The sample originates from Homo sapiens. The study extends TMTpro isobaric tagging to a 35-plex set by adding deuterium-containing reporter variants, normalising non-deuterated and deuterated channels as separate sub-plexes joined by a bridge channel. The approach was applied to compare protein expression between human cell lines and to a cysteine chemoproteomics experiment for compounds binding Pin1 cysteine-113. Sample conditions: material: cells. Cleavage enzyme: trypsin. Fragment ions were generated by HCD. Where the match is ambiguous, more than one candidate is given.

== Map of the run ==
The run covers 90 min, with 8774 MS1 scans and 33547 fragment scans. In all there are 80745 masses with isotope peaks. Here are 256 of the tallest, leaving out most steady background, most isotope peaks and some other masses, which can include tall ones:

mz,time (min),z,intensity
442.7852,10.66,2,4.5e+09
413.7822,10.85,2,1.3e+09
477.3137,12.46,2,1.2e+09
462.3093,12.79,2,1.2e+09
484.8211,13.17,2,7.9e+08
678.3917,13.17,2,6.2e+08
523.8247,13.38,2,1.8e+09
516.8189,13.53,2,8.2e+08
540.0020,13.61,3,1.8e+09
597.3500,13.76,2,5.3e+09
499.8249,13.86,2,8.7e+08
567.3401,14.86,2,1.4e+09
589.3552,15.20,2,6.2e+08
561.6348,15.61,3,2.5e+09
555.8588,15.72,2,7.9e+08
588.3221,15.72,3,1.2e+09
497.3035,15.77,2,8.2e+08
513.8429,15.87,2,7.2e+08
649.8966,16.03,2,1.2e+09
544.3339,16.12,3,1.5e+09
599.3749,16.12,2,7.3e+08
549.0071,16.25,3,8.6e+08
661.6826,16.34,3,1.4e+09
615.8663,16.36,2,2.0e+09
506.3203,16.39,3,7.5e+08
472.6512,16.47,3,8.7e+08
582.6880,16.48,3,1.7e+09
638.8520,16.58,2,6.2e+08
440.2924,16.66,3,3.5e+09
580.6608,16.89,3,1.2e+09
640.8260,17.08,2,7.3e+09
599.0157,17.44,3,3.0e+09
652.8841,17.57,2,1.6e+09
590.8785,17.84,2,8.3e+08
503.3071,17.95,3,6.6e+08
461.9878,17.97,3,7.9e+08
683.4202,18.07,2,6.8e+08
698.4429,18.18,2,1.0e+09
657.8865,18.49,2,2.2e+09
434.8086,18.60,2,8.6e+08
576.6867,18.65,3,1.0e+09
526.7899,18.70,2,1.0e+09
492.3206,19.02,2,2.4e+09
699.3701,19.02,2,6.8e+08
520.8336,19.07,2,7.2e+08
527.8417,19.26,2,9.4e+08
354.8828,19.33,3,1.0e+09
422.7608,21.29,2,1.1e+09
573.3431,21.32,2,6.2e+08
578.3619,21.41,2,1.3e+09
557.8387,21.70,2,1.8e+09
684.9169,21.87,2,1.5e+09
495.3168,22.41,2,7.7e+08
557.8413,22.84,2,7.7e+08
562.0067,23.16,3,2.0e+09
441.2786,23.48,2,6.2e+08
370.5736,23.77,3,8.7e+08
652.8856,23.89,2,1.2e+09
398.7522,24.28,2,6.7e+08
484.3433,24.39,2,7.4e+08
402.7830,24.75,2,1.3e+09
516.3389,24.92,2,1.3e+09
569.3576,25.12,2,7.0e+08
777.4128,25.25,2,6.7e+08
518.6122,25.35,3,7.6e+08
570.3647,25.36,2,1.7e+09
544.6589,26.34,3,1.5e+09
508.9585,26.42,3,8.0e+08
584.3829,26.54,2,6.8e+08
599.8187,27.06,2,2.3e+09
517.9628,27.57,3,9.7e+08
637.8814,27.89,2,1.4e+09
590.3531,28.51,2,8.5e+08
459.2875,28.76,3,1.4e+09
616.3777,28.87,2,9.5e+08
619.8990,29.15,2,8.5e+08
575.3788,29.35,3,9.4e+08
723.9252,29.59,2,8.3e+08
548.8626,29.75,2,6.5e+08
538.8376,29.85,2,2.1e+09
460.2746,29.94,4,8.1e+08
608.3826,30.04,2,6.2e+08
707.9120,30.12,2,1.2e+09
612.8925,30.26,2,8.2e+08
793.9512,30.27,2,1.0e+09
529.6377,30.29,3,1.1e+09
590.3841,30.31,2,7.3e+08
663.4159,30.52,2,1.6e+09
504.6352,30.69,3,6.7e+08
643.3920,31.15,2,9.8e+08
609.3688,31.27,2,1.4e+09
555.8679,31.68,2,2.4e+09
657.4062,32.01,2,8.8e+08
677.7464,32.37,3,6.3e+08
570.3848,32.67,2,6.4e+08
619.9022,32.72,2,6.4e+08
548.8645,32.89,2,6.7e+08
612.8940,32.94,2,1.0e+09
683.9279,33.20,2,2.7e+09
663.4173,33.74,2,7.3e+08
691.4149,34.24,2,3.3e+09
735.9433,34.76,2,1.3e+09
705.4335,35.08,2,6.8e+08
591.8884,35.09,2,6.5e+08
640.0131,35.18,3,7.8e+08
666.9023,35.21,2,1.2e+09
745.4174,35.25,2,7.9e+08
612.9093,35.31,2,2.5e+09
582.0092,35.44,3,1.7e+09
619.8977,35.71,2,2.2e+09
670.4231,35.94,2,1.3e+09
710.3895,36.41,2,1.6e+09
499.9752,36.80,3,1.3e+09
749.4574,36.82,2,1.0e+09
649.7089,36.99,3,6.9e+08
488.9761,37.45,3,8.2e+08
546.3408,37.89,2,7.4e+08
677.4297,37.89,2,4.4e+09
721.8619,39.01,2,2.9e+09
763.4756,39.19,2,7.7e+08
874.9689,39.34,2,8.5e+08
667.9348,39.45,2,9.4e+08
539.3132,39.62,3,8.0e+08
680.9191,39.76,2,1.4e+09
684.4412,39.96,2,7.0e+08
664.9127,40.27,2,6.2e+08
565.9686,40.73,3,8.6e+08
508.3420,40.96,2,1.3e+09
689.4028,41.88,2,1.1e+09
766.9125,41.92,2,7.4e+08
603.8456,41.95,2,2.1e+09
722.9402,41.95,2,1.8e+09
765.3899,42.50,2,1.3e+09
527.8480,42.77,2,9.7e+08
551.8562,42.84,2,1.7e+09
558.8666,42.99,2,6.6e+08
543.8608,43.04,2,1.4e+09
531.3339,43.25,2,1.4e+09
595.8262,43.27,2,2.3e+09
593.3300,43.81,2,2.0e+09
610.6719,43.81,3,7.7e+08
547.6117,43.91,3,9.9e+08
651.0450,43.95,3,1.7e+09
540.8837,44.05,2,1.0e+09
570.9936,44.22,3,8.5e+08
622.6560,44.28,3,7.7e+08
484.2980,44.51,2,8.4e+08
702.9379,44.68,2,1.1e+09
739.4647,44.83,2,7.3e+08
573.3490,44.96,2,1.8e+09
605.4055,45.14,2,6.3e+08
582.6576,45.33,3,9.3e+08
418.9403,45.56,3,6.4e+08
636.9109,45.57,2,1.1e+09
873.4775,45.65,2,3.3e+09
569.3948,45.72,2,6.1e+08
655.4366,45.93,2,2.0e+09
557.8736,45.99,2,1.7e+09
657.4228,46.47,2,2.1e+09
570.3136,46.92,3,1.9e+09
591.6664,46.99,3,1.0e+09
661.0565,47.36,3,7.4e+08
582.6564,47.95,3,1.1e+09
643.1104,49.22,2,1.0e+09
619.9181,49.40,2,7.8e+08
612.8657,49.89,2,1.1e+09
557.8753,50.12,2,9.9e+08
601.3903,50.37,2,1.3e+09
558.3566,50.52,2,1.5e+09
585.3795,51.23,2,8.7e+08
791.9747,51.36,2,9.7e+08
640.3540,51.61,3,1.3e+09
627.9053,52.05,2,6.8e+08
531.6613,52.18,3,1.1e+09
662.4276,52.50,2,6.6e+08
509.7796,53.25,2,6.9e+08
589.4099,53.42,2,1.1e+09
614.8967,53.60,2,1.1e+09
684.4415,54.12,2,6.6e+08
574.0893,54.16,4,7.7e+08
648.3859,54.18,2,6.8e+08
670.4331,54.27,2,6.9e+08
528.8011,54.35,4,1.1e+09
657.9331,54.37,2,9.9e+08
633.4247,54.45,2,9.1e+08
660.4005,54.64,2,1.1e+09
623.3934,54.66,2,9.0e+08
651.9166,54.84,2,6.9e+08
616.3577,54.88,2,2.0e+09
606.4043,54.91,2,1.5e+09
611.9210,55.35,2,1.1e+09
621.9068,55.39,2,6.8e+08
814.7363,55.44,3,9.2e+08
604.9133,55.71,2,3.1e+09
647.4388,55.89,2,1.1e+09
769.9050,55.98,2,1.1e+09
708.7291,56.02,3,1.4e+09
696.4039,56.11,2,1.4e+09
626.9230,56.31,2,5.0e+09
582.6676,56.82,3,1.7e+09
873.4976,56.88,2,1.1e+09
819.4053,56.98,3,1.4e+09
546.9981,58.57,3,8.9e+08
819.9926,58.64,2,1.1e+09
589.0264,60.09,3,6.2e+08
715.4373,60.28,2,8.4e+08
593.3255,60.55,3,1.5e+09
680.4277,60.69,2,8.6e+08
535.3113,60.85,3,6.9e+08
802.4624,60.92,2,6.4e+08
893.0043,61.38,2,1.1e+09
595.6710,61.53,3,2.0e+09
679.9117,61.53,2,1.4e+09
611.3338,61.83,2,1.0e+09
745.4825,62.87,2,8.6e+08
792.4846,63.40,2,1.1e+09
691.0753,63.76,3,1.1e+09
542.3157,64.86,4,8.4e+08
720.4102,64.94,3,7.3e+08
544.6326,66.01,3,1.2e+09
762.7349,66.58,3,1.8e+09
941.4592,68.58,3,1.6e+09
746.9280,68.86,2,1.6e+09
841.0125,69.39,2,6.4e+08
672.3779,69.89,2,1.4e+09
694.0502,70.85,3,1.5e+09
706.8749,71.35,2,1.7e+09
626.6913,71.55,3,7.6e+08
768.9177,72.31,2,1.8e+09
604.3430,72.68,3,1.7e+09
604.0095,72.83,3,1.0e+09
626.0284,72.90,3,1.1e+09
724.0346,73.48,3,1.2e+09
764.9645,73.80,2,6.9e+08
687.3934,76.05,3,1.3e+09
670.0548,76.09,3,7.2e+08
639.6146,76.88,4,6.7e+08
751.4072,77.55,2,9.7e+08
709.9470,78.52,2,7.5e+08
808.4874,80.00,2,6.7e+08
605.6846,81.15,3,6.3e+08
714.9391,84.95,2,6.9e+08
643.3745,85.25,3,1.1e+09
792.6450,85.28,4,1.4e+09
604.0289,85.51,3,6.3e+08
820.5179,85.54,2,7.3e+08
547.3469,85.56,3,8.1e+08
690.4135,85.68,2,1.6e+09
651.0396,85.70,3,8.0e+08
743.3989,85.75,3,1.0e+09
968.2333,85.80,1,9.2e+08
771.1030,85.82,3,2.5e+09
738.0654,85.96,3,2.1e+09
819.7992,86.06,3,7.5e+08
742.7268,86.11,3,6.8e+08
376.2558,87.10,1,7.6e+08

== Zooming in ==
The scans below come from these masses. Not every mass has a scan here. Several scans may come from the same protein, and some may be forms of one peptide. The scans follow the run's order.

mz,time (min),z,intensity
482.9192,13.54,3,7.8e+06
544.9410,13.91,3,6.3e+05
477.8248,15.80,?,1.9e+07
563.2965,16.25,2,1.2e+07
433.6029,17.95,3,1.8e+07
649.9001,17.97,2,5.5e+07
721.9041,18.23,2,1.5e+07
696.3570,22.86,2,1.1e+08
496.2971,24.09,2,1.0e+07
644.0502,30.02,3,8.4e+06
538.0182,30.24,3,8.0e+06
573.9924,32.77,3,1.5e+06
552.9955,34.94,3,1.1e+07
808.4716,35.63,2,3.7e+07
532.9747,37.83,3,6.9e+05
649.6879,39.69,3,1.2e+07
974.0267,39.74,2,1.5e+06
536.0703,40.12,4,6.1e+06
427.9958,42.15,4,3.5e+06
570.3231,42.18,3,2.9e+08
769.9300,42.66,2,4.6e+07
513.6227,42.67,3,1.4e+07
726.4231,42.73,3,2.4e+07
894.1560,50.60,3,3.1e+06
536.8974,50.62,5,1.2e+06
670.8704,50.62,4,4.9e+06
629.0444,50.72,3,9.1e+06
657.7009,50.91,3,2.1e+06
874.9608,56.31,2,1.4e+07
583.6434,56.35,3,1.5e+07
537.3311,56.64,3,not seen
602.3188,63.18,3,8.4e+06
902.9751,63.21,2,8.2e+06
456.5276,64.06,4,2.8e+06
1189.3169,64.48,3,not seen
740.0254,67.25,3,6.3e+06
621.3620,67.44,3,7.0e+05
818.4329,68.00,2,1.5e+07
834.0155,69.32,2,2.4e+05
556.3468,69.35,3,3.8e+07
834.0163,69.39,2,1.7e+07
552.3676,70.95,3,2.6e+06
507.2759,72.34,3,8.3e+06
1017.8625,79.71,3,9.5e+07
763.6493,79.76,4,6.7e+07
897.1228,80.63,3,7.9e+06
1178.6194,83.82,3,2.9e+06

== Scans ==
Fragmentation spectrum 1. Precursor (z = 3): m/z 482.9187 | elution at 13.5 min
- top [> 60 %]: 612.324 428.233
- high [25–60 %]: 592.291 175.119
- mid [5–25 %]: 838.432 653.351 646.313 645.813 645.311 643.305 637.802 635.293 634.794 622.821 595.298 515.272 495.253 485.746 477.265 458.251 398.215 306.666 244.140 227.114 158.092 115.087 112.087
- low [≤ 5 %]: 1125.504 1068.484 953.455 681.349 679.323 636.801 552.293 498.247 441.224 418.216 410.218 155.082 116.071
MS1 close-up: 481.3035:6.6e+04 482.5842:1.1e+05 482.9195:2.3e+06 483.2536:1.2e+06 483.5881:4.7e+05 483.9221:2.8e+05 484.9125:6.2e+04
Marked peaks: 428.233 [y7(2+)], 612.324 [y5], 592.291 [b3], 175.119 [y1], 485.746 [y8(2+)], 515.272 [y4], 306.666 [y5(2+)], 495.253 [b7(2+)], 595.298 [y5-NH3], 112.087 [immonium R-NH3], 477.265 [b2], 244.140 [int. SR], 458.251 [y3], 398.215 [int. SRPG], 838.432 [y7-NH3], 158.092 [y1-NH3], 418.216 [b5(2+)], 155.082 [int. PG], 441.224 [y3-NH3], 1068.484 [y9-NH3], 498.247 [y4-NH3], 953.455 [y8-NH3], 679.323 [b4]
Sequence: [+304.2071]-GDDSRPGPWR
Match confidence: very high, 99%
Competing matches: none found

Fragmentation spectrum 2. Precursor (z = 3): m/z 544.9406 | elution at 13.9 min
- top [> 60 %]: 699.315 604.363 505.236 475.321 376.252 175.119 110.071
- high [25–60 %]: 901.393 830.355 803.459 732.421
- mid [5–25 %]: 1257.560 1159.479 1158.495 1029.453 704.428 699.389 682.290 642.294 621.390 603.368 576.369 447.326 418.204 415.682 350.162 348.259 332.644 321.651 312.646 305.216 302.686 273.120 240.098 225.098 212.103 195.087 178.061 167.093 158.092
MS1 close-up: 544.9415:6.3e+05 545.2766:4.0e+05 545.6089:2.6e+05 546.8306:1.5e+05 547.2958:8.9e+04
Marked peaks: 604.363 [b3], 475.321 [b2], 699.315 [y6], 110.071 [immonium H], 376.252 [b1], 505.236 [y4], 175.119 [y1], 830.355 [y7], 732.421 [b4], 901.393 [y8], 803.459 [b5], 321.651 [y5(2+)], 642.294 [y5], 195.087 [int. GH], 418.204 [y3], 350.162 [y6(2+)], 167.093 [int. GH-CO], 348.259 [a1], 1029.453 [y9], 1158.495 [y10], 576.369 [a3], 1257.560 [y11], 447.326 [a2], 704.428 [a4], 305.216 [whole tag], 312.646 [y5-H2O(2+)], 225.098 [int. HS], 415.682 [y7(2+)], 273.120 [y2-NH3], 158.092 [y1-NH3], 682.290 [y6-NH3]
Sequence: [+304.2071]-AVEQAMGHSQDR
Match confidence: very high, 99%
Competing matches: none found

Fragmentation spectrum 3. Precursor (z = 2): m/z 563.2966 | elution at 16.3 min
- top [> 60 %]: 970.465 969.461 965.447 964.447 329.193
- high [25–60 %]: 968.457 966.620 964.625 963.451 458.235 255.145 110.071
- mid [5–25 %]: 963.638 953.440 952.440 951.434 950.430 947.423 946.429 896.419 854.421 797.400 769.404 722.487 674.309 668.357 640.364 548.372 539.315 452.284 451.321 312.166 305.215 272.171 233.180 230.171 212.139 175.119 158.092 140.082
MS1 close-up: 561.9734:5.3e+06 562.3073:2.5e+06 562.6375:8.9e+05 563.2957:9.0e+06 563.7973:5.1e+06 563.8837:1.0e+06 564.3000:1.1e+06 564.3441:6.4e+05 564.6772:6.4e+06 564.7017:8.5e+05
Marked peaks: 329.193 [y3], 458.235 [y4], 255.145 [y2-NH3], 175.119 [y1], 312.166 [y3-NH3], 668.357 [b3], 797.400 [b4], 854.421 [b5], 452.284 [b1], 305.215 [whole tag], 158.092 [y1-NH3], 539.315 [b2], 272.171 [y2], 674.309 [y6], 640.364 [a3], 769.404 [a4]
Sequence: [+304.2071]-FSEEGPR
Match confidence: very high, 99%
Competing matches: none found

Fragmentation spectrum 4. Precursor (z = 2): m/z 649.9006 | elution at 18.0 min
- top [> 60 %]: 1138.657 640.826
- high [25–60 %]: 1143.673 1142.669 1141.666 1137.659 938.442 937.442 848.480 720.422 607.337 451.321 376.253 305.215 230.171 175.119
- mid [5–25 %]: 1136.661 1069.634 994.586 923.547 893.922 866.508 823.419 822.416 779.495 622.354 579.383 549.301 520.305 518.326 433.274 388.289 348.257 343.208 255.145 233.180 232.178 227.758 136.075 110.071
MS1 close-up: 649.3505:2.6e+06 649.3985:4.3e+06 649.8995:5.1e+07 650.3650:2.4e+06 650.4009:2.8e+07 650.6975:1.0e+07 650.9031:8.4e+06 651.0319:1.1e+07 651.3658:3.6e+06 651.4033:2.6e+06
Marked peaks: 451.321 [y1], 848.480 [b6], 607.337 [b4], 376.253 [b1], 305.215 [whole tag], 720.422 [b5], 579.383 [y2], 923.547 [y6], 520.305 [b3], 348.257 [a1], 779.495 [y4], 433.274 [b2]
Sequence: [+304.2071]-AGSSLQK[+304.2071]
Match confidence: very high, 99%
Competing matches: none found

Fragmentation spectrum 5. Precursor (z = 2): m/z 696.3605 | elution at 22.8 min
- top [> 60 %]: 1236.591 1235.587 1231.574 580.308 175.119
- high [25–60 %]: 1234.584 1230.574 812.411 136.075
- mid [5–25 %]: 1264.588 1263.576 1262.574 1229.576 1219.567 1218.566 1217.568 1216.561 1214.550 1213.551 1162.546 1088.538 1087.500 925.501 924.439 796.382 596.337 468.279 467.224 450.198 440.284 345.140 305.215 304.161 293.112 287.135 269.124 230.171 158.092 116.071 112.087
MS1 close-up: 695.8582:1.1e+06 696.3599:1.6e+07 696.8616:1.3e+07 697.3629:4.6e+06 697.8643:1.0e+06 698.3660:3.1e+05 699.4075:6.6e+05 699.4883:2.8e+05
Marked peaks: 580.308 [y4], 175.119 [y1], 812.411 [b4], 136.075 [immonium Y], 925.501 [b5], 468.279 [b1], 596.337 [b2], 287.135 [y2-NH3], 924.439 [y7], 158.092 [y1-NH3], 467.224 [y3], 450.198 [y3-NH3], 305.215 [whole tag], 440.284 [a1], 796.382 [y6], 293.112 [int. YE], 345.140 [int. QTD], 112.087 [immonium R-NH3], 304.161 [y2]
Sequence: [+304.2071]-YQTDLYER
Match confidence: very high, 99%
Competing matches: none found

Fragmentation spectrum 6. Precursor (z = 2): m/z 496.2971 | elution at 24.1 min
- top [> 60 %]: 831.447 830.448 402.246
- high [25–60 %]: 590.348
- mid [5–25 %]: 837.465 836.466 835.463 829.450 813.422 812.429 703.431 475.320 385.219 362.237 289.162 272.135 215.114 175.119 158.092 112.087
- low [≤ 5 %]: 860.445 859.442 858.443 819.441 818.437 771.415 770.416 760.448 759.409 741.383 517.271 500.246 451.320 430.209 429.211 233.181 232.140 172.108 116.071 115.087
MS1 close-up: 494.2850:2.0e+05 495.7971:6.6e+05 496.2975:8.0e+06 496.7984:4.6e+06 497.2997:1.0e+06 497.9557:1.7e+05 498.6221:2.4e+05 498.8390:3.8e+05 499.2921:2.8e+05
Marked peaks: 402.246 [y4], 590.348 [b3], 175.119 [y1], 158.092 [y1-NH3], 272.135 [y3-NH3], 112.087 [immonium R-NH3], 385.219 [y4-NH3], 215.114 [y2-NH3], 289.162 [y3], 362.237 [b1], 703.431 [b4], 475.320 [b2], 500.246 [y5-NH3], 760.448 [b5], 517.271 [y5], 232.140 [y2]
Sequence: [+304.2071]-GLDLGGR
Match confidence: very high, 99%
Competing matches: none found

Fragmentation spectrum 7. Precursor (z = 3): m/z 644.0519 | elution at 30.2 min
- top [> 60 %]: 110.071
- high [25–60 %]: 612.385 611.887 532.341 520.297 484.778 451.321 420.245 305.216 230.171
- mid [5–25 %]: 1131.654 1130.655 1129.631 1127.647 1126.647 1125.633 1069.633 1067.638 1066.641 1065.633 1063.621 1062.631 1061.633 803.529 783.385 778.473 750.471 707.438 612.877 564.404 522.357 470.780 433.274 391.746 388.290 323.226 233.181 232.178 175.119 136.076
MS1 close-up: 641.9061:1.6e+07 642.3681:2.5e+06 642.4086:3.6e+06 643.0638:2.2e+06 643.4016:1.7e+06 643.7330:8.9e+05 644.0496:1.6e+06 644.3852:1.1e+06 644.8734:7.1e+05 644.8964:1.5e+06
Marked peaks: 110.071 [immonium H], 484.778 [b6(2+)], 451.321 [y1], 520.297 [b7(2+)], 305.216 [whole tag], 532.341 [b2], 391.746 [b4(2+)], 1131.654 [y9-H2O+i], 1130.655 [y9-H2O], 707.438 [y4], 778.473 [y5], 433.274 [b1], 522.357 [y2]
Sequence: [+304.2071]-QVLHGEALAGQAK[+304.2071]
Match confidence: very high, 99%
Competing matches: none found

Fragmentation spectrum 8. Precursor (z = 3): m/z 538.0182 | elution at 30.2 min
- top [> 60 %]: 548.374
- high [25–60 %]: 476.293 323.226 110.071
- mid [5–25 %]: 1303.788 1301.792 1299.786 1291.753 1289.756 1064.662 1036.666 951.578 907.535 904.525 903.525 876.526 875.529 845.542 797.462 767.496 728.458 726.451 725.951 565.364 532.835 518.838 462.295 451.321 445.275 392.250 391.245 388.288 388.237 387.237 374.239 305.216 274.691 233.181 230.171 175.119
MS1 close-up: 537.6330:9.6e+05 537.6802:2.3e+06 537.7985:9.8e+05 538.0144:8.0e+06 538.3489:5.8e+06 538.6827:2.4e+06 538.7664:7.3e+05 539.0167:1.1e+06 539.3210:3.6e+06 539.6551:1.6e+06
Marked peaks: nothing assigned
Sequence: no confident match

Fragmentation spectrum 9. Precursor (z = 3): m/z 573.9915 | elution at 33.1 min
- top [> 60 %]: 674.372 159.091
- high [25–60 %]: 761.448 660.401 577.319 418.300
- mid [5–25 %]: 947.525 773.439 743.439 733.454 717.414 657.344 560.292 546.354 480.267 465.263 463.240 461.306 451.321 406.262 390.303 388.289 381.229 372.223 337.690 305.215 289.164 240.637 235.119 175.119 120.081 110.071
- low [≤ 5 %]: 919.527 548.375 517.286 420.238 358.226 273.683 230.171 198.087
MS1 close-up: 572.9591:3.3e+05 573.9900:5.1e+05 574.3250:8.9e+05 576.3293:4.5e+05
Marked peaks: 674.372 [y6], 159.091 [immonium W], 761.448 [b4], 418.300 [b1], 660.401 [b3], 577.319 [y5], 480.267 [y4], 546.354 [b2], 289.164 [y5(2+)], 110.071 [immonium H], 743.439 [b4-H2O], 773.439 [y7], 337.690 [y6(2+)], 175.119 [y1], 305.215 [whole tag], 560.292 [y5-NH3], 657.344 [y6-NH3], 733.454 [a4], 947.525 [b5], 390.303 [a1], 240.637 [y4(2+)], 463.240 [y4-NH3], 235.119 [int. PH], 919.527 [a5]
Sequence: [+304.2071]-IQNTWVPPPHAR
Match confidence: very high, 99%
Competing matches: none found

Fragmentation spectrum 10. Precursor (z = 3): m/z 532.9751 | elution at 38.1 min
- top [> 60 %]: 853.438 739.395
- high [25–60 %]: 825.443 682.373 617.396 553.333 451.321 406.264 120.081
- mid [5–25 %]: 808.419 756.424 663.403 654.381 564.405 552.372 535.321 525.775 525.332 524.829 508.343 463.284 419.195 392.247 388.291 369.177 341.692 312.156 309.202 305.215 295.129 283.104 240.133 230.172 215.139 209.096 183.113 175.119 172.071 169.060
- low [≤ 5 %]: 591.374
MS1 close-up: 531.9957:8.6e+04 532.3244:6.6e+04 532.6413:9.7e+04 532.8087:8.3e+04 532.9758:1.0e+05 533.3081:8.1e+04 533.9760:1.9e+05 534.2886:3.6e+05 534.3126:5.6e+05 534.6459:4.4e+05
Marked peaks: nothing assigned
Sequence: unassigned

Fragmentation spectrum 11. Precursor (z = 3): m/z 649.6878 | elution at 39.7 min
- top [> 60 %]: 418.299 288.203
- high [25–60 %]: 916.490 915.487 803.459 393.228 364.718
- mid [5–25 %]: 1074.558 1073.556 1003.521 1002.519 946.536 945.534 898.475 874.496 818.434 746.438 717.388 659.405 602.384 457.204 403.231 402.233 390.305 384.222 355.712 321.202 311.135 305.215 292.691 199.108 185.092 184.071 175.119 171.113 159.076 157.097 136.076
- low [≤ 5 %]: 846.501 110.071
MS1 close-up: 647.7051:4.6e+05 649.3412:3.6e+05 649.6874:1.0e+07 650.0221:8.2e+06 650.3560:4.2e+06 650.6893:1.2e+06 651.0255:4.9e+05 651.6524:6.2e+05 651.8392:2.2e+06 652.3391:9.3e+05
Marked peaks: 288.203 [y2], 418.299 [b1], 915.487 [y9], 803.459 [b6], 818.434 [y8], 175.119 [y1], 717.388 [y7], 874.496 [b7], 659.405 [b4], 602.384 [b3], 1002.519 [y10], 390.305 [a1], 171.113 [int. AV], 305.215 [whole tag], 159.076 [int. AS], 457.204 [int. PSGSGA], 157.097 [int. PS-CO], 199.108 [int. PT], 946.536 [b8+i], 746.438 [b5], 403.231 [y3], 945.534 [b8], 1073.556 [y11], 185.092 [int. PS], 846.501 [a7]
Sequence: [+304.2071]-LPSGSGAASPTGSAVDIR
Match confidence: very high, 99%
Competing matches: none found

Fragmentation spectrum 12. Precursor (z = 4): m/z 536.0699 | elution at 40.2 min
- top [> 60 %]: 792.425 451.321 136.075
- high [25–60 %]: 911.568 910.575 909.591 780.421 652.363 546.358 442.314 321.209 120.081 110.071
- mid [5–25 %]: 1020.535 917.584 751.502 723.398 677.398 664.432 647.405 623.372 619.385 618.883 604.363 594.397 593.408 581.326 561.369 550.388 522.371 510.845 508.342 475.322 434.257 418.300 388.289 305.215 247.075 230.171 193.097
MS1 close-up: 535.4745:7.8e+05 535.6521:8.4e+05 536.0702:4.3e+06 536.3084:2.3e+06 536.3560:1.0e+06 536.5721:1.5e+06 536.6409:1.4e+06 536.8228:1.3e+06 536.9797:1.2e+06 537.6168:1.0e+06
Marked peaks: 451.321 [y1], 792.425 [b5], 546.358 [b3], 110.071 [immonium H], 442.314 [y2(2+)], 305.215 [whole tag], 475.322 [b2], 510.845 [y3(2+)], 619.385 [y5(2+)+i], 561.369 [y4(2+)], 618.883 [y5(2+)], 418.300 [b1], 1020.535 [b7], 677.398 [b4], 247.075 [int. MD]
Sequence: [+304.2071]-LGAMDIDTHK[+304.2071]K[+304.2071]
Match confidence: very high, 99%
Competing matches: none found

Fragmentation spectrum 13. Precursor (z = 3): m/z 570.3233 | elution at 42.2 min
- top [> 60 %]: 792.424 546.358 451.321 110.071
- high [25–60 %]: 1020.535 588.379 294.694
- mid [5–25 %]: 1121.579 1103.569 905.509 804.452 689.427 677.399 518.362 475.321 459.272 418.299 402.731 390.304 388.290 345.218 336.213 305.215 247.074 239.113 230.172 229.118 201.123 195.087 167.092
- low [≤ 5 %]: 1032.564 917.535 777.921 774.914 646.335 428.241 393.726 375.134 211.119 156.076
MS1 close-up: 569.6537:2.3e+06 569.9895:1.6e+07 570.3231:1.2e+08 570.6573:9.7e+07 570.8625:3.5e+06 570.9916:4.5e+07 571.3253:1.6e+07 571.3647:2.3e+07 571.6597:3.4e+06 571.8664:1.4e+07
Compared with scan 12, this peptide measures about 432.30 Da lighter. Recurring here: that scan's b1, b2, b3, b4, b5, b7 and y1. Moved by the same mass, divided by the ion's charge: that scan's y3(2+) to 294.694 (y2(2+) here), y4(2+) to 345.218 (y3(2+) here), y5(2+) to 402.731 (y4(2+) here).
Marked peaks: 792.424 [b5], 451.321 [y1], 110.071 [immonium H], 546.358 [b3], 294.694 [y2(2+)], 588.379 [y2], 1020.535 [b7], 305.215 [whole tag], 418.299 [b1], 689.427 [y3], 475.321 [b2], 677.399 [b4], 804.452 [y4], 345.218 [y3(2+)], 239.113 [int. TH], 247.074 [int. MD], 390.304 [a1], 402.731 [y4(2+)], 201.123 [int. DI-CO], 229.118 [int. DI], 518.362 [a3], 1121.579 [b8], 905.509 [b6], 336.213 [y3-H2O(2+)], 1103.569 [b8-H2O], 459.272 [y5(2+)], 211.119 [int. TH-CO], 1032.564 [y6], 646.335 [y9(2+)], 917.535 [y5], 375.134 [int. GAMD], 393.726 [y4-H2O(2+)]
Sequence: [+304.2071]-LGAMDIDTHK[+304.2071]
Match confidence: very high, 99%
Competing matches: none found

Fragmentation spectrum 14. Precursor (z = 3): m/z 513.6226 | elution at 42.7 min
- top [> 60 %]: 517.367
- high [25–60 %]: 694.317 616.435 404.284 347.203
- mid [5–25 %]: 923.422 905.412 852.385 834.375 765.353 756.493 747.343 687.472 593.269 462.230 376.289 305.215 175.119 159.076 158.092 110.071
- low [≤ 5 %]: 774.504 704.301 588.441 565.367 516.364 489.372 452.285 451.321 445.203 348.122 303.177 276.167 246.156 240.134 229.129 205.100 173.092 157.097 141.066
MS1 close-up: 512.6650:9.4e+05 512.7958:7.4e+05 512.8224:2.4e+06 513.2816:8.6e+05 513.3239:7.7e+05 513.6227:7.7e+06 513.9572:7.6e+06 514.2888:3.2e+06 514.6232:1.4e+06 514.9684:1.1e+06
Marked peaks: 517.367 [b2], 404.284 [b1], 616.435 [b3], 347.203 [y3], 694.317 [y6], 462.230 [y4], 593.269 [y5], 175.119 [y1], 852.385 [y8], 687.472 [b4], 834.375 [y8-H2O], 905.412 [y9-H2O], 376.289 [a1], 765.353 [y7], 756.493 [b5-H2O], 923.422 [y9], 747.343 [y7-H2O], 305.215 [whole tag], 159.076 [int. AS], 158.092 [y1-NH3], 588.441 [a3], 774.504 [b5], 489.372 [a2], 246.156 [y2], 141.066 [int. AS-H2O], 229.129 [y2-NH3], 173.092 [int. AT], 348.122 [int. TMD], 445.203 [y4-NH3]
Sequence: [+304.2071]-VLVASATMDTAR
Match confidence: very high, 99%
Competing matches: none found

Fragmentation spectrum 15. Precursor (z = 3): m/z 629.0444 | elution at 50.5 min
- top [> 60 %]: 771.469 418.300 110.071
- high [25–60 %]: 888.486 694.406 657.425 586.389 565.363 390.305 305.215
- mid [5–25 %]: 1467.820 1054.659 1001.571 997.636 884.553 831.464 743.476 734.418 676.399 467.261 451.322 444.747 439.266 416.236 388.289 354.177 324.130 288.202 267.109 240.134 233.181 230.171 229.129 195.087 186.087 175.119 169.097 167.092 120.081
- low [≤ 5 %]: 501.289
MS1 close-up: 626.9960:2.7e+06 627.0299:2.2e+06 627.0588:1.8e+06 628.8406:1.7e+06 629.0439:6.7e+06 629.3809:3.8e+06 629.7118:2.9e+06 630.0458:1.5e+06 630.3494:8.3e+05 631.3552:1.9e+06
Marked peaks: 418.300 [b1], 771.469 [b5], 110.071 [immonium H], 694.406 [y3], 565.363 [y2], 888.486 [y5], 657.425 [b4], 586.389 [b3], 390.305 [a1], 305.215 [whole tag], 451.322 [y1], 354.177 [int. PAAN], 884.553 [b6], 416.236 [y4(2+)], 1001.571 [y6], 1054.659 [b8], 831.464 [y4], 734.418 [y11(2+)], 195.087 [int. GH], 467.261 [int. PAANI], 167.092 [int. GH-CO], 997.636 [b7], 676.399 [y3-H2O], 186.087 [int. AN], 444.747 [y5(2+)], 267.109 [int. HE], 1467.820 [y11], 324.130 [int. GHE], 743.476 [a5], 169.097 [int. PA], 240.134 [int. PAA], 501.289 [y6(2+)]
Sequence: [+304.2071]-IPAANILGHENK[+304.2071]
Match confidence: very high, 99%
Competing matches: none found

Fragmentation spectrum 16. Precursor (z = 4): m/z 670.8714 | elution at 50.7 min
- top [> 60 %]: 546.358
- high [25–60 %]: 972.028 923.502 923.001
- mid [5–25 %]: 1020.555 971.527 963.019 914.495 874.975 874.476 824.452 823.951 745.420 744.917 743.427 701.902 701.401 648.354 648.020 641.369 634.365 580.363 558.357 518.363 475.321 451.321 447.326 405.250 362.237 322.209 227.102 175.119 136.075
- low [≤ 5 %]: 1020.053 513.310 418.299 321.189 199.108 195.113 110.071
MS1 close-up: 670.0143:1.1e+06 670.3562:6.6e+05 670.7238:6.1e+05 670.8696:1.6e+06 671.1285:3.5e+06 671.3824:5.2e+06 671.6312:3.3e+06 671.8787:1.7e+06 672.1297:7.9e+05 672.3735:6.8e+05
Marked peaks: 923.502 [y13(2+)], 972.028 [y14(2+)], 641.369 [b3], 451.321 [y1], 874.975 [y12(2+)], 580.363 [y2], 743.427 [y3], 914.495 [y13-H2O(2+)], 1020.555 [y15(2+)], 405.250 [int. PPPI], 963.019 [y14-H2O(2+)], 136.075 [immonium Y], 321.189 [b3(2+)], 110.071 [immonium H], 513.310 [b2]
Sequence: [+304.2071]-HAQPPPIPVQNDPELYEK[+304.2071]
Match confidence: high, 90%
Competing matches: none found

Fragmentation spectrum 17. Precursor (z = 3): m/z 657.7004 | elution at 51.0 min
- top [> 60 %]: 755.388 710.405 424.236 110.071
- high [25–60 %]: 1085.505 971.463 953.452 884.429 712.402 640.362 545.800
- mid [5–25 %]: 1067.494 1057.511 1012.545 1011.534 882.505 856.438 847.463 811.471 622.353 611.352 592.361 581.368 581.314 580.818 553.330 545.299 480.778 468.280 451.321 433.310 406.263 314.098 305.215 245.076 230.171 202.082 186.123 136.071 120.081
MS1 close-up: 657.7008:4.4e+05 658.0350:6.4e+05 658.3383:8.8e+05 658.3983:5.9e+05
Marked peaks: 110.071 [immonium H], 710.405 [b3], 424.236 [b4(2+)], 712.402 [y3], 545.299 [b6(2+)], 451.321 [y1], 611.352 [y2], 433.310 [y1-H2O], 468.280 [b1], 480.778 [b5(2+)], 581.368 [b2], 305.215 [whole tag], 847.463 [b4], 811.471 [y4], 580.818 [b7(2+)], 882.505 [y5]
Sequence: [+304.2071]-YIEHLEAVTC[+57.0215]K[+304.2071]
Match confidence: very high, 99%
Competing matches: none found

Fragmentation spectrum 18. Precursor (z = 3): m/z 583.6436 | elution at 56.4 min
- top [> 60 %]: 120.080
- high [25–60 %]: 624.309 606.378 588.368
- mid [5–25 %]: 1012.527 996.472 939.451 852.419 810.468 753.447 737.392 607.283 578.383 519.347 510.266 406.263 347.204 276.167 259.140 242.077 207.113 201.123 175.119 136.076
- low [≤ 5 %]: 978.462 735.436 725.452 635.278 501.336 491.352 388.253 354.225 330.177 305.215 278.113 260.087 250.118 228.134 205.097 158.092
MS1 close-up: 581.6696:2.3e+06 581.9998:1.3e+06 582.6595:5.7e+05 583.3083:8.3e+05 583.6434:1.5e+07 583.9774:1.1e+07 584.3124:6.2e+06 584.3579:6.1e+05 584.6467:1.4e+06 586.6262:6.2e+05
Marked peaks: 120.080 [immonium F], 606.378 [b3], 588.368 [b3-H2O], 624.309 [y5], 519.347 [b2], 406.263 [b1], 737.392 [y6], 510.266 [y4], 996.472 [y9], 175.119 [y1], 852.419 [y7], 347.204 [y3], 1012.527 [b7], 939.451 [y8], 607.283 [y5-NH3], 136.076 [immonium Y], 753.447 [b4], 242.077 [int. GSD-H2O], 578.383 [a3], 810.468 [b5], 276.167 [y2], 201.123 [int. LS], 259.140 [y2-NH3], 978.462 [y9-H2O], 205.097 [int. FG], 501.336 [b2-H2O], 735.436 [b4-H2O], 491.352 [a2], 158.092 [y1-NH3], 725.452 [a4], 250.118 [int. NY-CO], 228.134 [int. LN], 278.113 [int. NY], 305.215 [whole tag], 330.177 [y3-NH3], 260.087 [int. GSD]
Sequence: [+304.2071]-TLSFGSDLNYATR
Match confidence: very high, 99%
Competing matches: none found

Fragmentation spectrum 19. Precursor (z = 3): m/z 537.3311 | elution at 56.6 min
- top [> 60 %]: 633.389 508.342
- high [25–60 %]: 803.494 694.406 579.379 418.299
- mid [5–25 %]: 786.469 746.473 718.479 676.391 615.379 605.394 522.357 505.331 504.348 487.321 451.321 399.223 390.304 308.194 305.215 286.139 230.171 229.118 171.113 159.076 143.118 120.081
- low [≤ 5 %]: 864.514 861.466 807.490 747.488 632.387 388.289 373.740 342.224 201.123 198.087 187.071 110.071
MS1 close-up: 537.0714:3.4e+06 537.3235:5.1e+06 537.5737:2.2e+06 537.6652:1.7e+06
Marked peaks: 633.389 [b3], 508.342 [y2], 803.494 [b5], 694.406 [y4], 579.379 [y3], 418.299 [b1], 505.331 [b2], 451.321 [y1], 143.118 [int. LG-CO], 746.473 [b4], 171.113 [int. LG], 487.321 [b2-H2O], 615.379 [b3-H2O], 305.215 [whole tag], 159.076 [int. DA-CO], 605.394 [a3], 286.139 [int. GLD], 676.391 [y4-H2O], 786.469 [b5-NH3], 229.118 [int. LD], 718.479 [a4], 390.304 [a1], 399.223 [int. LGLD], 187.071 [int. DA], 864.514 [y6], 807.490 [y5], 201.123 [int. LD-CO]
Sequence: [+304.2071]-LSQLGLDAGK[+304.2071]
Match confidence: very high, 99%
Competing matches: none found

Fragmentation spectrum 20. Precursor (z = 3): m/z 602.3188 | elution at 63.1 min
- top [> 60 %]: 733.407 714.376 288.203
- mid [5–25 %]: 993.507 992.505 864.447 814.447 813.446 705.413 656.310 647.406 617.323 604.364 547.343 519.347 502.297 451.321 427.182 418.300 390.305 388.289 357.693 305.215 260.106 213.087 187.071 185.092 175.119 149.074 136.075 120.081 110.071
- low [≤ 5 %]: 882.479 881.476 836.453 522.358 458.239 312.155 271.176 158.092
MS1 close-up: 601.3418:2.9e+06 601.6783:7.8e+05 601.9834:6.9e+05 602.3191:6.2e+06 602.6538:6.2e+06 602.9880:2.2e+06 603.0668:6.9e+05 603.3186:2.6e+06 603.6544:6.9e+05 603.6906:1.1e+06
Marked peaks: 288.203 [y2], 733.407 [b4], 714.376 [y6], 175.119 [y1], 418.300 [b1], 502.297 [y4], 864.447 [b5], 604.364 [b3], 547.343 [b2], 705.413 [a4], 213.087 [int. PD], 427.182 [int. PDVD], 617.323 [y5], 993.507 [b6+i], 305.215 [whole tag], 992.505 [b6], 260.106 [int. MQ], 187.071 [int. EG], 813.446 [y7], 357.693 [y6(2+)], 390.305 [a1], 185.092 [int. PD-CO], 519.347 [a2], 271.176 [y2-NH3], 312.155 [int. VPD], 836.453 [a5], 158.092 [y1-NH3]
Sequence: [+304.2071]-IEGEMQVPDVDIR
Match confidence: very high, 99%
Competing matches: none found

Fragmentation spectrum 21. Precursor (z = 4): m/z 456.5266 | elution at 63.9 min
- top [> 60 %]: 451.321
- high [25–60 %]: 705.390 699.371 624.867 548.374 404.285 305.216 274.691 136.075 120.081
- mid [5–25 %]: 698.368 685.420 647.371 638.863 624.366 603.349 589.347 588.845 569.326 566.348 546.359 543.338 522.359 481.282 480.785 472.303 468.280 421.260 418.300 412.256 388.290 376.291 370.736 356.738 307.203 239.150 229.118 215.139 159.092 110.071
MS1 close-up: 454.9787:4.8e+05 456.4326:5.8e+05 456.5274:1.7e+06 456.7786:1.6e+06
Marked peaks: 451.321 [y1], 274.691 [y2(2+)], 120.081 [immonium F], 404.285 [b1], 305.216 [whole tag], 548.374 [y2], 705.390 [b3], 159.092 [immonium W], 481.282 [b5(2+)+i], 376.291 [a1], 480.785 [b5(2+)]
Sequence: [+304.2071]-VWDVRPFAPK[+304.2071]
Match confidence: very high, 99%
Competing matches: none found

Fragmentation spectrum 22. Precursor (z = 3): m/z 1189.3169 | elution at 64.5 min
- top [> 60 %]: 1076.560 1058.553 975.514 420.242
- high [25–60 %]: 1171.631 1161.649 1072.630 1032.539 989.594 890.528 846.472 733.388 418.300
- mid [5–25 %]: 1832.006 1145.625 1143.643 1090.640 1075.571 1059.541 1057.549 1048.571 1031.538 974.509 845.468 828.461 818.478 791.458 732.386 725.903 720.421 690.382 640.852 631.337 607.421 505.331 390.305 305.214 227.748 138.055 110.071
Marked peaks: 1058.553 [y16(2+)], 418.300 [b1], 791.458 [y4-H2O], 607.421 [y2], 640.852 [b10(2+)], 110.071 [immonium H], 390.305 [a1], 305.214 [whole tag], 690.382 [b11(2+)], 725.903 [b12(2+)], 1832.006 [b15], 1143.643 [y18(2+)]
Sequence: [+304.2071]-LPGHAGSINEVAFHPDEPIIISASSDK[+304.2071]R
Match confidence: low, 60%
Competing matches: none found

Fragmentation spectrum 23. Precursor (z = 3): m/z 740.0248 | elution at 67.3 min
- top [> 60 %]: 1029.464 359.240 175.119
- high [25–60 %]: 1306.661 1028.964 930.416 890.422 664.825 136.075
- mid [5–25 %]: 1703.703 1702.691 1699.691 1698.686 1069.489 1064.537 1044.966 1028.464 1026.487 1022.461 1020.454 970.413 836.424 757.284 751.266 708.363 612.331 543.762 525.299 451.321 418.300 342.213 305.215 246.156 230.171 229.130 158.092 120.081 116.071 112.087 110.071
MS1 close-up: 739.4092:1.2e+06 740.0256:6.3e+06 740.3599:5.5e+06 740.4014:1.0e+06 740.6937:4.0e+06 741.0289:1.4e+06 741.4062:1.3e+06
Marked peaks: 359.240 [y3], 175.119 [y1], 664.825 [y11(2+)], 890.422 [b5], 136.075 [immonium Y], 158.092 [y1-NH3], 1064.537 [y9], 836.424 [y7], 112.087 [immonium R-NH3], 246.156 [y2], 229.130 [y2-NH3], 612.331 [b3], 525.299 [b2], 305.215 [whole tag], 708.363 [y6], 342.213 [y3-NH3]
Sequence: [+304.2071]-GYSYDLEVEQAYDLAR with a sodium ion in place of a proton (+21.982 Da) (unlocalised)
Match confidence: high, 90%
Competing matches: none found

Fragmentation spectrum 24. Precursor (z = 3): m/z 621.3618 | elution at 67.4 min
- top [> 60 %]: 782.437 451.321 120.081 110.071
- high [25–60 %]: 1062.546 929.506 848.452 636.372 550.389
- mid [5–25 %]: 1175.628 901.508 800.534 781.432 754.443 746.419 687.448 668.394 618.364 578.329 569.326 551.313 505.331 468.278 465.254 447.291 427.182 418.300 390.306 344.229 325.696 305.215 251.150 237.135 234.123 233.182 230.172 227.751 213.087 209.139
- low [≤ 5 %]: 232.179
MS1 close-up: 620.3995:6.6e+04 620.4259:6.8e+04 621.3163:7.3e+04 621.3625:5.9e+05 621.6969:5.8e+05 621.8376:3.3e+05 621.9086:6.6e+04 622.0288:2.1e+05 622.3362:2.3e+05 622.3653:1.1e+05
Marked peaks: 110.071 [immonium H], 451.321 [y1], 550.389 [y2], 636.372 [b3], 1062.546 [b7], 929.506 [b6-H2O], 848.452 [b5], 505.331 [b2], 687.448 [y3], 1175.628 [b8], 344.229 [y3(2+)], 418.300 [b1], 427.182 [int. PDVD], 213.087 [int. PD], 209.139 [int. HV-CO], 305.215 [whole tag], 251.150 [int. LH], 618.364 [b3-H2O], 390.306 [a1], 237.135 [int. HV], 800.534 [y4]
Sequence: [+304.2071]-ISMPDVDLHVK[+304.2071]
Match confidence: very high, 99%
Competing matches: none found

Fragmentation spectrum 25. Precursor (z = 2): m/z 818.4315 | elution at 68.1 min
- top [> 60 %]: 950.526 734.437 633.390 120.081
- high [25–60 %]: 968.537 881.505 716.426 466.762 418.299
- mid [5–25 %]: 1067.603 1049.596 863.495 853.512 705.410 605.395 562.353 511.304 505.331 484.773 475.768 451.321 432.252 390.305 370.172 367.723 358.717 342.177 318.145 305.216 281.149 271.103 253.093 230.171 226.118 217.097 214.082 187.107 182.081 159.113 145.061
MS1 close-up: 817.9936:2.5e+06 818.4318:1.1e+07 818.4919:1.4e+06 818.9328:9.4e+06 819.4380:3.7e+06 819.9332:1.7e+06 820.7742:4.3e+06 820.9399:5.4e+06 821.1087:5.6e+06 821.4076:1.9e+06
Marked peaks: 734.437 [b5], 120.081 [immonium F], 950.526 [b7-H2O], 633.390 [b4], 968.537 [b7], 716.426 [b5-H2O], 418.299 [b1], 881.505 [b6], 159.113 [int. SV-CO], 863.495 [b6-H2O], 562.353 [b3], 1049.596 [b8-H2O], 505.331 [b2], 305.216 [whole tag], 187.107 [int. SV], 145.061 [int. SG], 853.512 [a6], 605.395 [a4], 390.305 [a1], 281.149 [y2], 182.081 [y1], 1067.603 [b8]
Sequence: [+304.2071]-ISGATFSVGSGSVY
Match confidence: very high, 99%
Competing matches: none found

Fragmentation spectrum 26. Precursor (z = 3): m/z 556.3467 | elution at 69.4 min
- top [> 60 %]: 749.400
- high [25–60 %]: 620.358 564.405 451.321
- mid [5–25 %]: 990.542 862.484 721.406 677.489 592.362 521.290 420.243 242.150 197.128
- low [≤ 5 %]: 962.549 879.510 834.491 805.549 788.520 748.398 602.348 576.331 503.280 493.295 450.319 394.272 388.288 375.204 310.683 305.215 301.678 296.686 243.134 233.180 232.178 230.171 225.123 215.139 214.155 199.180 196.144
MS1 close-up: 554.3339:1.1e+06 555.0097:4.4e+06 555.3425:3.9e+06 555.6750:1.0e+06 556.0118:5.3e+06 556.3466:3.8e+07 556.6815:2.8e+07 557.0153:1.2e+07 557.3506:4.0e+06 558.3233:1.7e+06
Marked peaks: 749.400 [b4], 451.321 [y1], 564.405 [y2], 620.358 [b3], 521.290 [b2], 862.484 [b5], 677.489 [y3], 242.150 [int. LQ], 990.542 [b6], 721.406 [a4], 420.243 [b1], 592.362 [a3], 788.520 [y4-NH3], 225.123 [int. EL-H2O], 602.348 [b3-H2O], 503.280 [b2-H2O], 305.215 [whole tag], 834.491 [a5], 214.155 [int. LQ-CO], 215.139 [int. EL-CO], 805.549 [y4], 243.134 [int. EL], 962.549 [a6], 493.295 [a2]
Sequence: [+304.2071]-DTVELQLLK[+304.2071]
Match confidence: very high, 99%
Competing matches: none found

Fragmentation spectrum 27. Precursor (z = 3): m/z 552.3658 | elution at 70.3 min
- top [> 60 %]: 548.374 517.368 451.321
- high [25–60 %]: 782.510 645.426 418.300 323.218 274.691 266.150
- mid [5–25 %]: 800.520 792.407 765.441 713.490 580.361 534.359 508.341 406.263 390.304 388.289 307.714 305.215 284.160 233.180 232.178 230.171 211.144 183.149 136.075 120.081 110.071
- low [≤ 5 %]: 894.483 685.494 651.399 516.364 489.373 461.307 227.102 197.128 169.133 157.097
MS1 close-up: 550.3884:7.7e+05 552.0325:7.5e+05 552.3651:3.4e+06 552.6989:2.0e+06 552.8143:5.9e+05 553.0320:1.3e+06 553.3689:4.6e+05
Marked peaks: 517.368 [b2], 548.374 [y2], 451.321 [y1], 323.218 [y3(2+)], 645.426 [y3], 418.300 [b1], 274.691 [y2(2+)], 782.510 [b5-H2O], 266.150 [int. PVS-H2O], 305.215 [whole tag], 800.520 [b5], 183.149 [int. PL-CO], 713.490 [b4], 390.304 [a1], 284.160 [int. PVS], 211.144 [int. PL], 489.373 [a2], 169.133 [int. VP-CO], 197.128 [int. VP], 685.494 [a4]
Sequence: [+304.2071]-LVPVSPLPPK[+304.2071]
Match confidence: very high, 99%
Competing matches: none found

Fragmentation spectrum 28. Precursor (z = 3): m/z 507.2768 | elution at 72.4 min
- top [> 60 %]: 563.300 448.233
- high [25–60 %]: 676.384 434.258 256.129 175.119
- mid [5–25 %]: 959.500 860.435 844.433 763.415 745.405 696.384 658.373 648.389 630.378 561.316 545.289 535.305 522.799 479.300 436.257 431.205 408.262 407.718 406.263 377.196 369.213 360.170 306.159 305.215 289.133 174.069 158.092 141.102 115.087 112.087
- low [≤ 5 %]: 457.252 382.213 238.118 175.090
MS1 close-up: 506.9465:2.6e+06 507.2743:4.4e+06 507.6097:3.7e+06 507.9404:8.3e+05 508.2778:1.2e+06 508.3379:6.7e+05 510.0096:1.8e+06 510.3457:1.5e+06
Marked peaks: 448.233 [y4], 563.300 [b2], 676.384 [b3], 434.258 [b1], 175.119 [y1], 377.196 [y3], 561.316 [y5], 844.433 [y8], 289.133 [y2-NH3], 860.435 [b5], 305.215 [whole tag], 535.305 [a2], 658.373 [b3-H2O], 158.092 [y1-NH3], 648.389 [a3], 545.289 [b2-H2O], 306.159 [y2], 745.405 [b4-H2O], 360.170 [y3-NH3], 959.500 [b6], 763.415 [b4], 431.205 [y4-NH3], 112.087 [immonium R-NH3], 406.263 [a1]
Sequence: [+304.2071]-EELSN[-17.0265]VLAAMR
Match confidence: moderate, 75%
Competing matches: none found

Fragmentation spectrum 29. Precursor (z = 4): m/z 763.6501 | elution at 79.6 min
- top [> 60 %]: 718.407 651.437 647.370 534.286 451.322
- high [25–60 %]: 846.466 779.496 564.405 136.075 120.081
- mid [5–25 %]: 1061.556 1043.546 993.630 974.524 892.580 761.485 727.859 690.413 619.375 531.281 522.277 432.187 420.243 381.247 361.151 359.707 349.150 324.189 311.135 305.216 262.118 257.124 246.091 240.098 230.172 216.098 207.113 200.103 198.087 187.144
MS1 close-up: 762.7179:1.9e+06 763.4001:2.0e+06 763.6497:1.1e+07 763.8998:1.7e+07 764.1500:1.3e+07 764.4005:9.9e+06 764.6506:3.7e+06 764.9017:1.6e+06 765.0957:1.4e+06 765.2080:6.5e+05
Marked peaks: 718.407 [b4], 451.322 [y1], 647.370 [b3], 651.437 [y3], 534.286 [b2], 846.466 [b5], 564.405 [y2], 779.496 [y4], 120.081 [immonium F], 136.075 [immonium Y], 974.524 [b6], 619.375 [a3], 200.103 [int. AQ], 198.087 [int. QS-H2O], 420.243 [b1], 892.580 [y5], 761.485 [y4-H2O], 257.124 [int. QQ], 993.630 [y6], 381.247 [y4-H2O(2+)], 1061.556 [b7], 1043.546 [b7-H2O], 216.098 [int. QS], 305.216 [whole tag], 349.150 [int. SFN], 246.091 [int. NM], 690.413 [a4], 262.118 [int. FN]
Sequence: [+304.2071]-DNLAQQSFNMEQANYTIQSLK[+304.2071]
Match confidence: very high, 99%
Competing matches: none found

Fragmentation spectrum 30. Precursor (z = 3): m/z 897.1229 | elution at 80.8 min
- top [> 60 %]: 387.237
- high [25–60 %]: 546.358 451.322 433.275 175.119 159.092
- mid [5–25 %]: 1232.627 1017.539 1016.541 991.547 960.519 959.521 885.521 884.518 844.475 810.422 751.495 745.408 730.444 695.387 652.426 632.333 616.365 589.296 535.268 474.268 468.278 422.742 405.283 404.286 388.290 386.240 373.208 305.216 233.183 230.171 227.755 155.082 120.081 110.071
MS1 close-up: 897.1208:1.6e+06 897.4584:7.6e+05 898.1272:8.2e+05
Marked peaks: 159.092 [immonium W], 546.358 [b2], 433.275 [b1], 175.119 [y1], 730.444 [b4], 305.216 [whole tag], 1016.541 [y10], 474.268 [y4], 959.521 [y9], 405.283 [a1], 884.518 [b6]
Sequence: [+304.2071]-QLPSPGWSWDSQGPSSTLGLER
Match confidence: high, 90%
Competing matches: none found

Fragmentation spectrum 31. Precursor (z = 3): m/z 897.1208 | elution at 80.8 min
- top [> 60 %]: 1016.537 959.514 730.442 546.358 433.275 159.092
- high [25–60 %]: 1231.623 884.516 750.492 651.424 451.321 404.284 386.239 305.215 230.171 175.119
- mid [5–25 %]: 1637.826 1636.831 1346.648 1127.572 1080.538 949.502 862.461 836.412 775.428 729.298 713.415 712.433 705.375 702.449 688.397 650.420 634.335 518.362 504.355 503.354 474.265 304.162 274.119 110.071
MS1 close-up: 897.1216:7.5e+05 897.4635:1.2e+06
Same precursor as scan 30 and at about the same time. Recurring here: scan 30's b1, b2, b4, b6, y1, y4, y9 and y10.
Marked peaks: 546.358 [b2], 1016.537 [y10], 159.092 [immonium W], 730.442 [b4], 433.275 [b1], 959.514 [y9], 175.119 [y1], 305.215 [whole tag], 1231.623 [y12], 884.516 [b6], 474.265 [y4], 1346.648 [y13], 274.119 [int. WS], 775.428 [y7], 518.362 [a2], 713.415 [b4-NH3], 304.162 [y2], 712.433 [b4-H2O], 702.449 [a4], 1127.572 [y11-NH3], 688.397 [y6], 729.298 [int. PGWSWD], 862.461 [y8]
Sequence: [+304.2071]-QLPSPGWSWDSQGPSSTLGLER
Match confidence: very high, 99%
Competing matches: none found

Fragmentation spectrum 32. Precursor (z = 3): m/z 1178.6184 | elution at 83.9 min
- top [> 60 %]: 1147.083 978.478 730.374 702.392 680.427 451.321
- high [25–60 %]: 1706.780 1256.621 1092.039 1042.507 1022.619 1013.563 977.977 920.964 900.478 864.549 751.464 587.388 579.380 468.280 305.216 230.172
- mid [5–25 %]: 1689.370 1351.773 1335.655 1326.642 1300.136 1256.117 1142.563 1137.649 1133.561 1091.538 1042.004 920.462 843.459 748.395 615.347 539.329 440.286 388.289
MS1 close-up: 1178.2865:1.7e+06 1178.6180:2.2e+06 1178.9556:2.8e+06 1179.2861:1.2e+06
Marked peaks: 1147.083 [y18-NH3(2+)], 730.374 [b3], 680.427 [y3], 978.478 [b14(2+)+i], 451.321 [y1], 751.464 [y4], 1256.621 [b19(2+)], 468.280 [b1], 977.977 [b14(2+)], 1042.507 [b15(2+)], 1013.563 [b6], 305.216 [whole tag], 579.380 [y2], 900.478 [b5], 920.964 [b13(2+)+i], 1022.619 [y7], 864.549 [y5], 1092.039 [b16(2+)], 1133.561 [b17-H2O(2+)], 1142.563 [b17(2+)], 1335.655 [b21(2+)], 920.462 [b13(2+)], 1137.649 [y8], 748.395 [b10(2+)], 843.459 [b4], 440.286 [a1], 1326.642 [b21-H2O(2+)], 1351.773 [y10], 1300.136 [b20(2+)], 615.347 [b2]
Sequence: [+304.2071]-YFDLGLPNRDQTDDQ[+0.9840]VTIDSALATQK[+304.2071]
Match confidence: moderate, 70%
Competing matches: [+304.2071]-YFDLGLPNRDQ[+0.9840]TDDQVTIDSALATQK[+304.2071] - very low, 15%; [+304.2071]-YFDLGLPN[+0.9840]RDQTDDQVTIDSALATQK[+304.2071] - very low, 5%
Localization is not certain.

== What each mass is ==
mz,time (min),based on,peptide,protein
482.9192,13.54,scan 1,[+304.2071]-GDDSRPGPWR,EIF3A
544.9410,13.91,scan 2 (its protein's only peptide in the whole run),[+304.2071]-AVEQAMGHSQDR,LRRC45 (rests on one peptide)
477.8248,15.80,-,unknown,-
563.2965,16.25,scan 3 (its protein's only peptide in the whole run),[+304.2071]-FSEEGPR,RAB11FIP5 (rests on one peptide)
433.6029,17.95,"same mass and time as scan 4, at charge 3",[+304.2071]-AGSSLQK[+304.2071],DHX16
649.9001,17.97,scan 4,[+304.2071]-AGSSLQK[+304.2071],DHX16
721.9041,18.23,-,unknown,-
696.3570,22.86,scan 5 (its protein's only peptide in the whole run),[+304.2071]-YQTDLYER,PPIL4 (rests on one peptide)
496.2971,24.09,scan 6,[+304.2071]-GLDLGGR,AHNAK
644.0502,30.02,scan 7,[+304.2071]-QVLHGEALAGQAK[+304.2071],MOCS3
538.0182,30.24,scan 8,unknown,-
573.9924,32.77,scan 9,[+304.2071]-IQNTWVPPPHAR,SCAF8
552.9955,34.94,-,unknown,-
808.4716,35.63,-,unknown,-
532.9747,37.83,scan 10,unknown,-
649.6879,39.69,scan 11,[+304.2071]-LPSGSGAASPTGSAVDIR,AHNAK
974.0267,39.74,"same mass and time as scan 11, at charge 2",[+304.2071]-LPSGSGAASPTGSAVDIR,AHNAK
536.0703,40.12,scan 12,[+304.2071]-LGAMDIDTHK[+304.2071]K[+304.2071],WDR43
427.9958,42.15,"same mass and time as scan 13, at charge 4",[+304.2071]-LGAMDIDTHK[+304.2071],WDR43
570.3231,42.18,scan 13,[+304.2071]-LGAMDIDTHK[+304.2071],WDR43
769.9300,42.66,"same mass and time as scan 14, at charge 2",[+304.2071]-VLVASATMDTAR,DHX16
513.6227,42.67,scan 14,[+304.2071]-VLVASATMDTAR,DHX16
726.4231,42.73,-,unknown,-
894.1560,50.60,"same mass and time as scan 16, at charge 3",[+304.2071]-HAQPPPIPVQNDPELYEK[+304.2071],SCAF8
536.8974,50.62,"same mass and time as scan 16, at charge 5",[+304.2071]-HAQPPPIPVQNDPELYEK[+304.2071],SCAF8
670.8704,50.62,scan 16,[+304.2071]-HAQPPPIPVQNDPELYEK[+304.2071],SCAF8
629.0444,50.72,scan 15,[+304.2071]-IPAANILGHENK[+304.2071],IVD
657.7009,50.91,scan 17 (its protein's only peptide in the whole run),[+304.2071]-YIEHLEAVTC[+57.0215]K[+304.2071],AREG (rests on one peptide)
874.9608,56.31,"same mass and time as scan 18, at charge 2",[+304.2071]-TLSFGSDLNYATR,EIF3A
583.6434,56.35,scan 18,[+304.2071]-TLSFGSDLNYATR,EIF3A
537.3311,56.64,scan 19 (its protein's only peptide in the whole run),[+304.2071]-LSQLGLDAGK[+304.2071],TAB1 (rests on one peptide)
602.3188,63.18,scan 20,[+304.2071]-IEGEMQVPDVDIR,AHNAK
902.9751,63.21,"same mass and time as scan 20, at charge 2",[+304.2071]-IEGEMQVPDVDIR,AHNAK
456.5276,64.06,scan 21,[+304.2071]-VWDVRPFAPK[+304.2071],SNRNP40
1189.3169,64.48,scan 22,[+304.2071]-LPGHAGSINEVAFHPDEPIIISASSDK[+304.2071]R (uncertain),"SNRNP40, if the peptide is right"
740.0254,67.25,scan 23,[+304.2071]-GYSYDLEVEQAYDLAR + a sodium ion in place of a proton (+21.982 Da) (site open),PSMB5
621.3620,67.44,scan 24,[+304.2071]-ISMPDVDLHVK[+304.2071],AHNAK
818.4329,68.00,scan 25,[+304.2071]-ISGATFSVGSGSVY,PSMB5
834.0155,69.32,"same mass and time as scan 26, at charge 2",[+304.2071]-DTVELQLLK[+304.2071],TRUB2
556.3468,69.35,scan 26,[+304.2071]-DTVELQLLK[+304.2071],TRUB2
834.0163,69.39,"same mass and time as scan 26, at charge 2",[+304.2071]-DTVELQLLK[+304.2071],TRUB2
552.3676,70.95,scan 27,[+304.2071]-LVPVSPLPPK[+304.2071],MOCS3
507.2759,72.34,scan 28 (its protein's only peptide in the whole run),[+304.2071]-EELSN[-17.0265]VLAAMR (uncertain),"RPL36, if the peptide is right (rests on one peptide)"
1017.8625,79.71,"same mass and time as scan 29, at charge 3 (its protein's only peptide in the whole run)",[+304.2071]-DNLAQQSFNMEQANYTIQSLK[+304.2071],CHMP5 (rests on one peptide)
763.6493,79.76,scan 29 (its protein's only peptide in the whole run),[+304.2071]-DNLAQQSFNMEQANYTIQSLK[+304.2071],CHMP5 (rests on one peptide)
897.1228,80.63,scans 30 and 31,[+304.2071]-QLPSPGWSWDSQGPSSTLGLER,TRUB2
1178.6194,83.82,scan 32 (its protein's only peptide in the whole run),[+304.2071]-YFDLGLPNRDQTDDQ[+0.9840]VTIDSALATQK[+304.2071] (site uncertain),IDH2 (rests on one peptide)

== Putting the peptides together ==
- Scans 1 and 18: 2 peptides of Eukaryotic translation initiation factor 3 subunit A (EIF3A, Q14152). These scans cover residues 490-502 and 1161-1170 of its 1382 residues.
- Scans 4 and 14: 2 peptides of Pre-mRNA-splicing factor ATP-dependent RNA helicase DHX16 (DHX16, O60231). These scans cover residues 114-120 and 548-559 of its 1041 residues.
- Scans 6, 11, 20 and 24: 4 peptides of Neuroblast differentiation-associated protein AHNAK (AHNAK, Q09666). These scans cover residues 208-225, 264-270, 697-707 and 1092-1104 of its 5890 residues.
- Scans 7 and 27: 2 peptides of Adenylyltransferase and sulfurtransferase MOCS3 (MOCS3, O95396). These scans cover residues 43-52 and 125-137 of its 460 residues.
- Scans 9 and 16: 2 peptides of SR-related and CTD-associated factor 8 (SCAF8, Q9UPN6). These scans cover residues 1183-1194 and 1222-1239 of its 1271 residues.
- Scans 12 and 13: 2 peptides of WD repeat-containing protein 43 (WDR43, Q15061). These scans cover residues 442-452 of its 677 residues.
- Scans 23 and 25: 2 peptides of Proteasome subunit beta type-5 (PSMB5, P28074). These scans cover residues 180-193 and 201-216 of its 263 residues.
- Scans 26, 30 and 31: 2 peptides of Pseudouridylate synthase TRUB2, mitochondrial (TRUB2, O95900). These scans cover residues 28-36 and 306-327 of its 331 residues.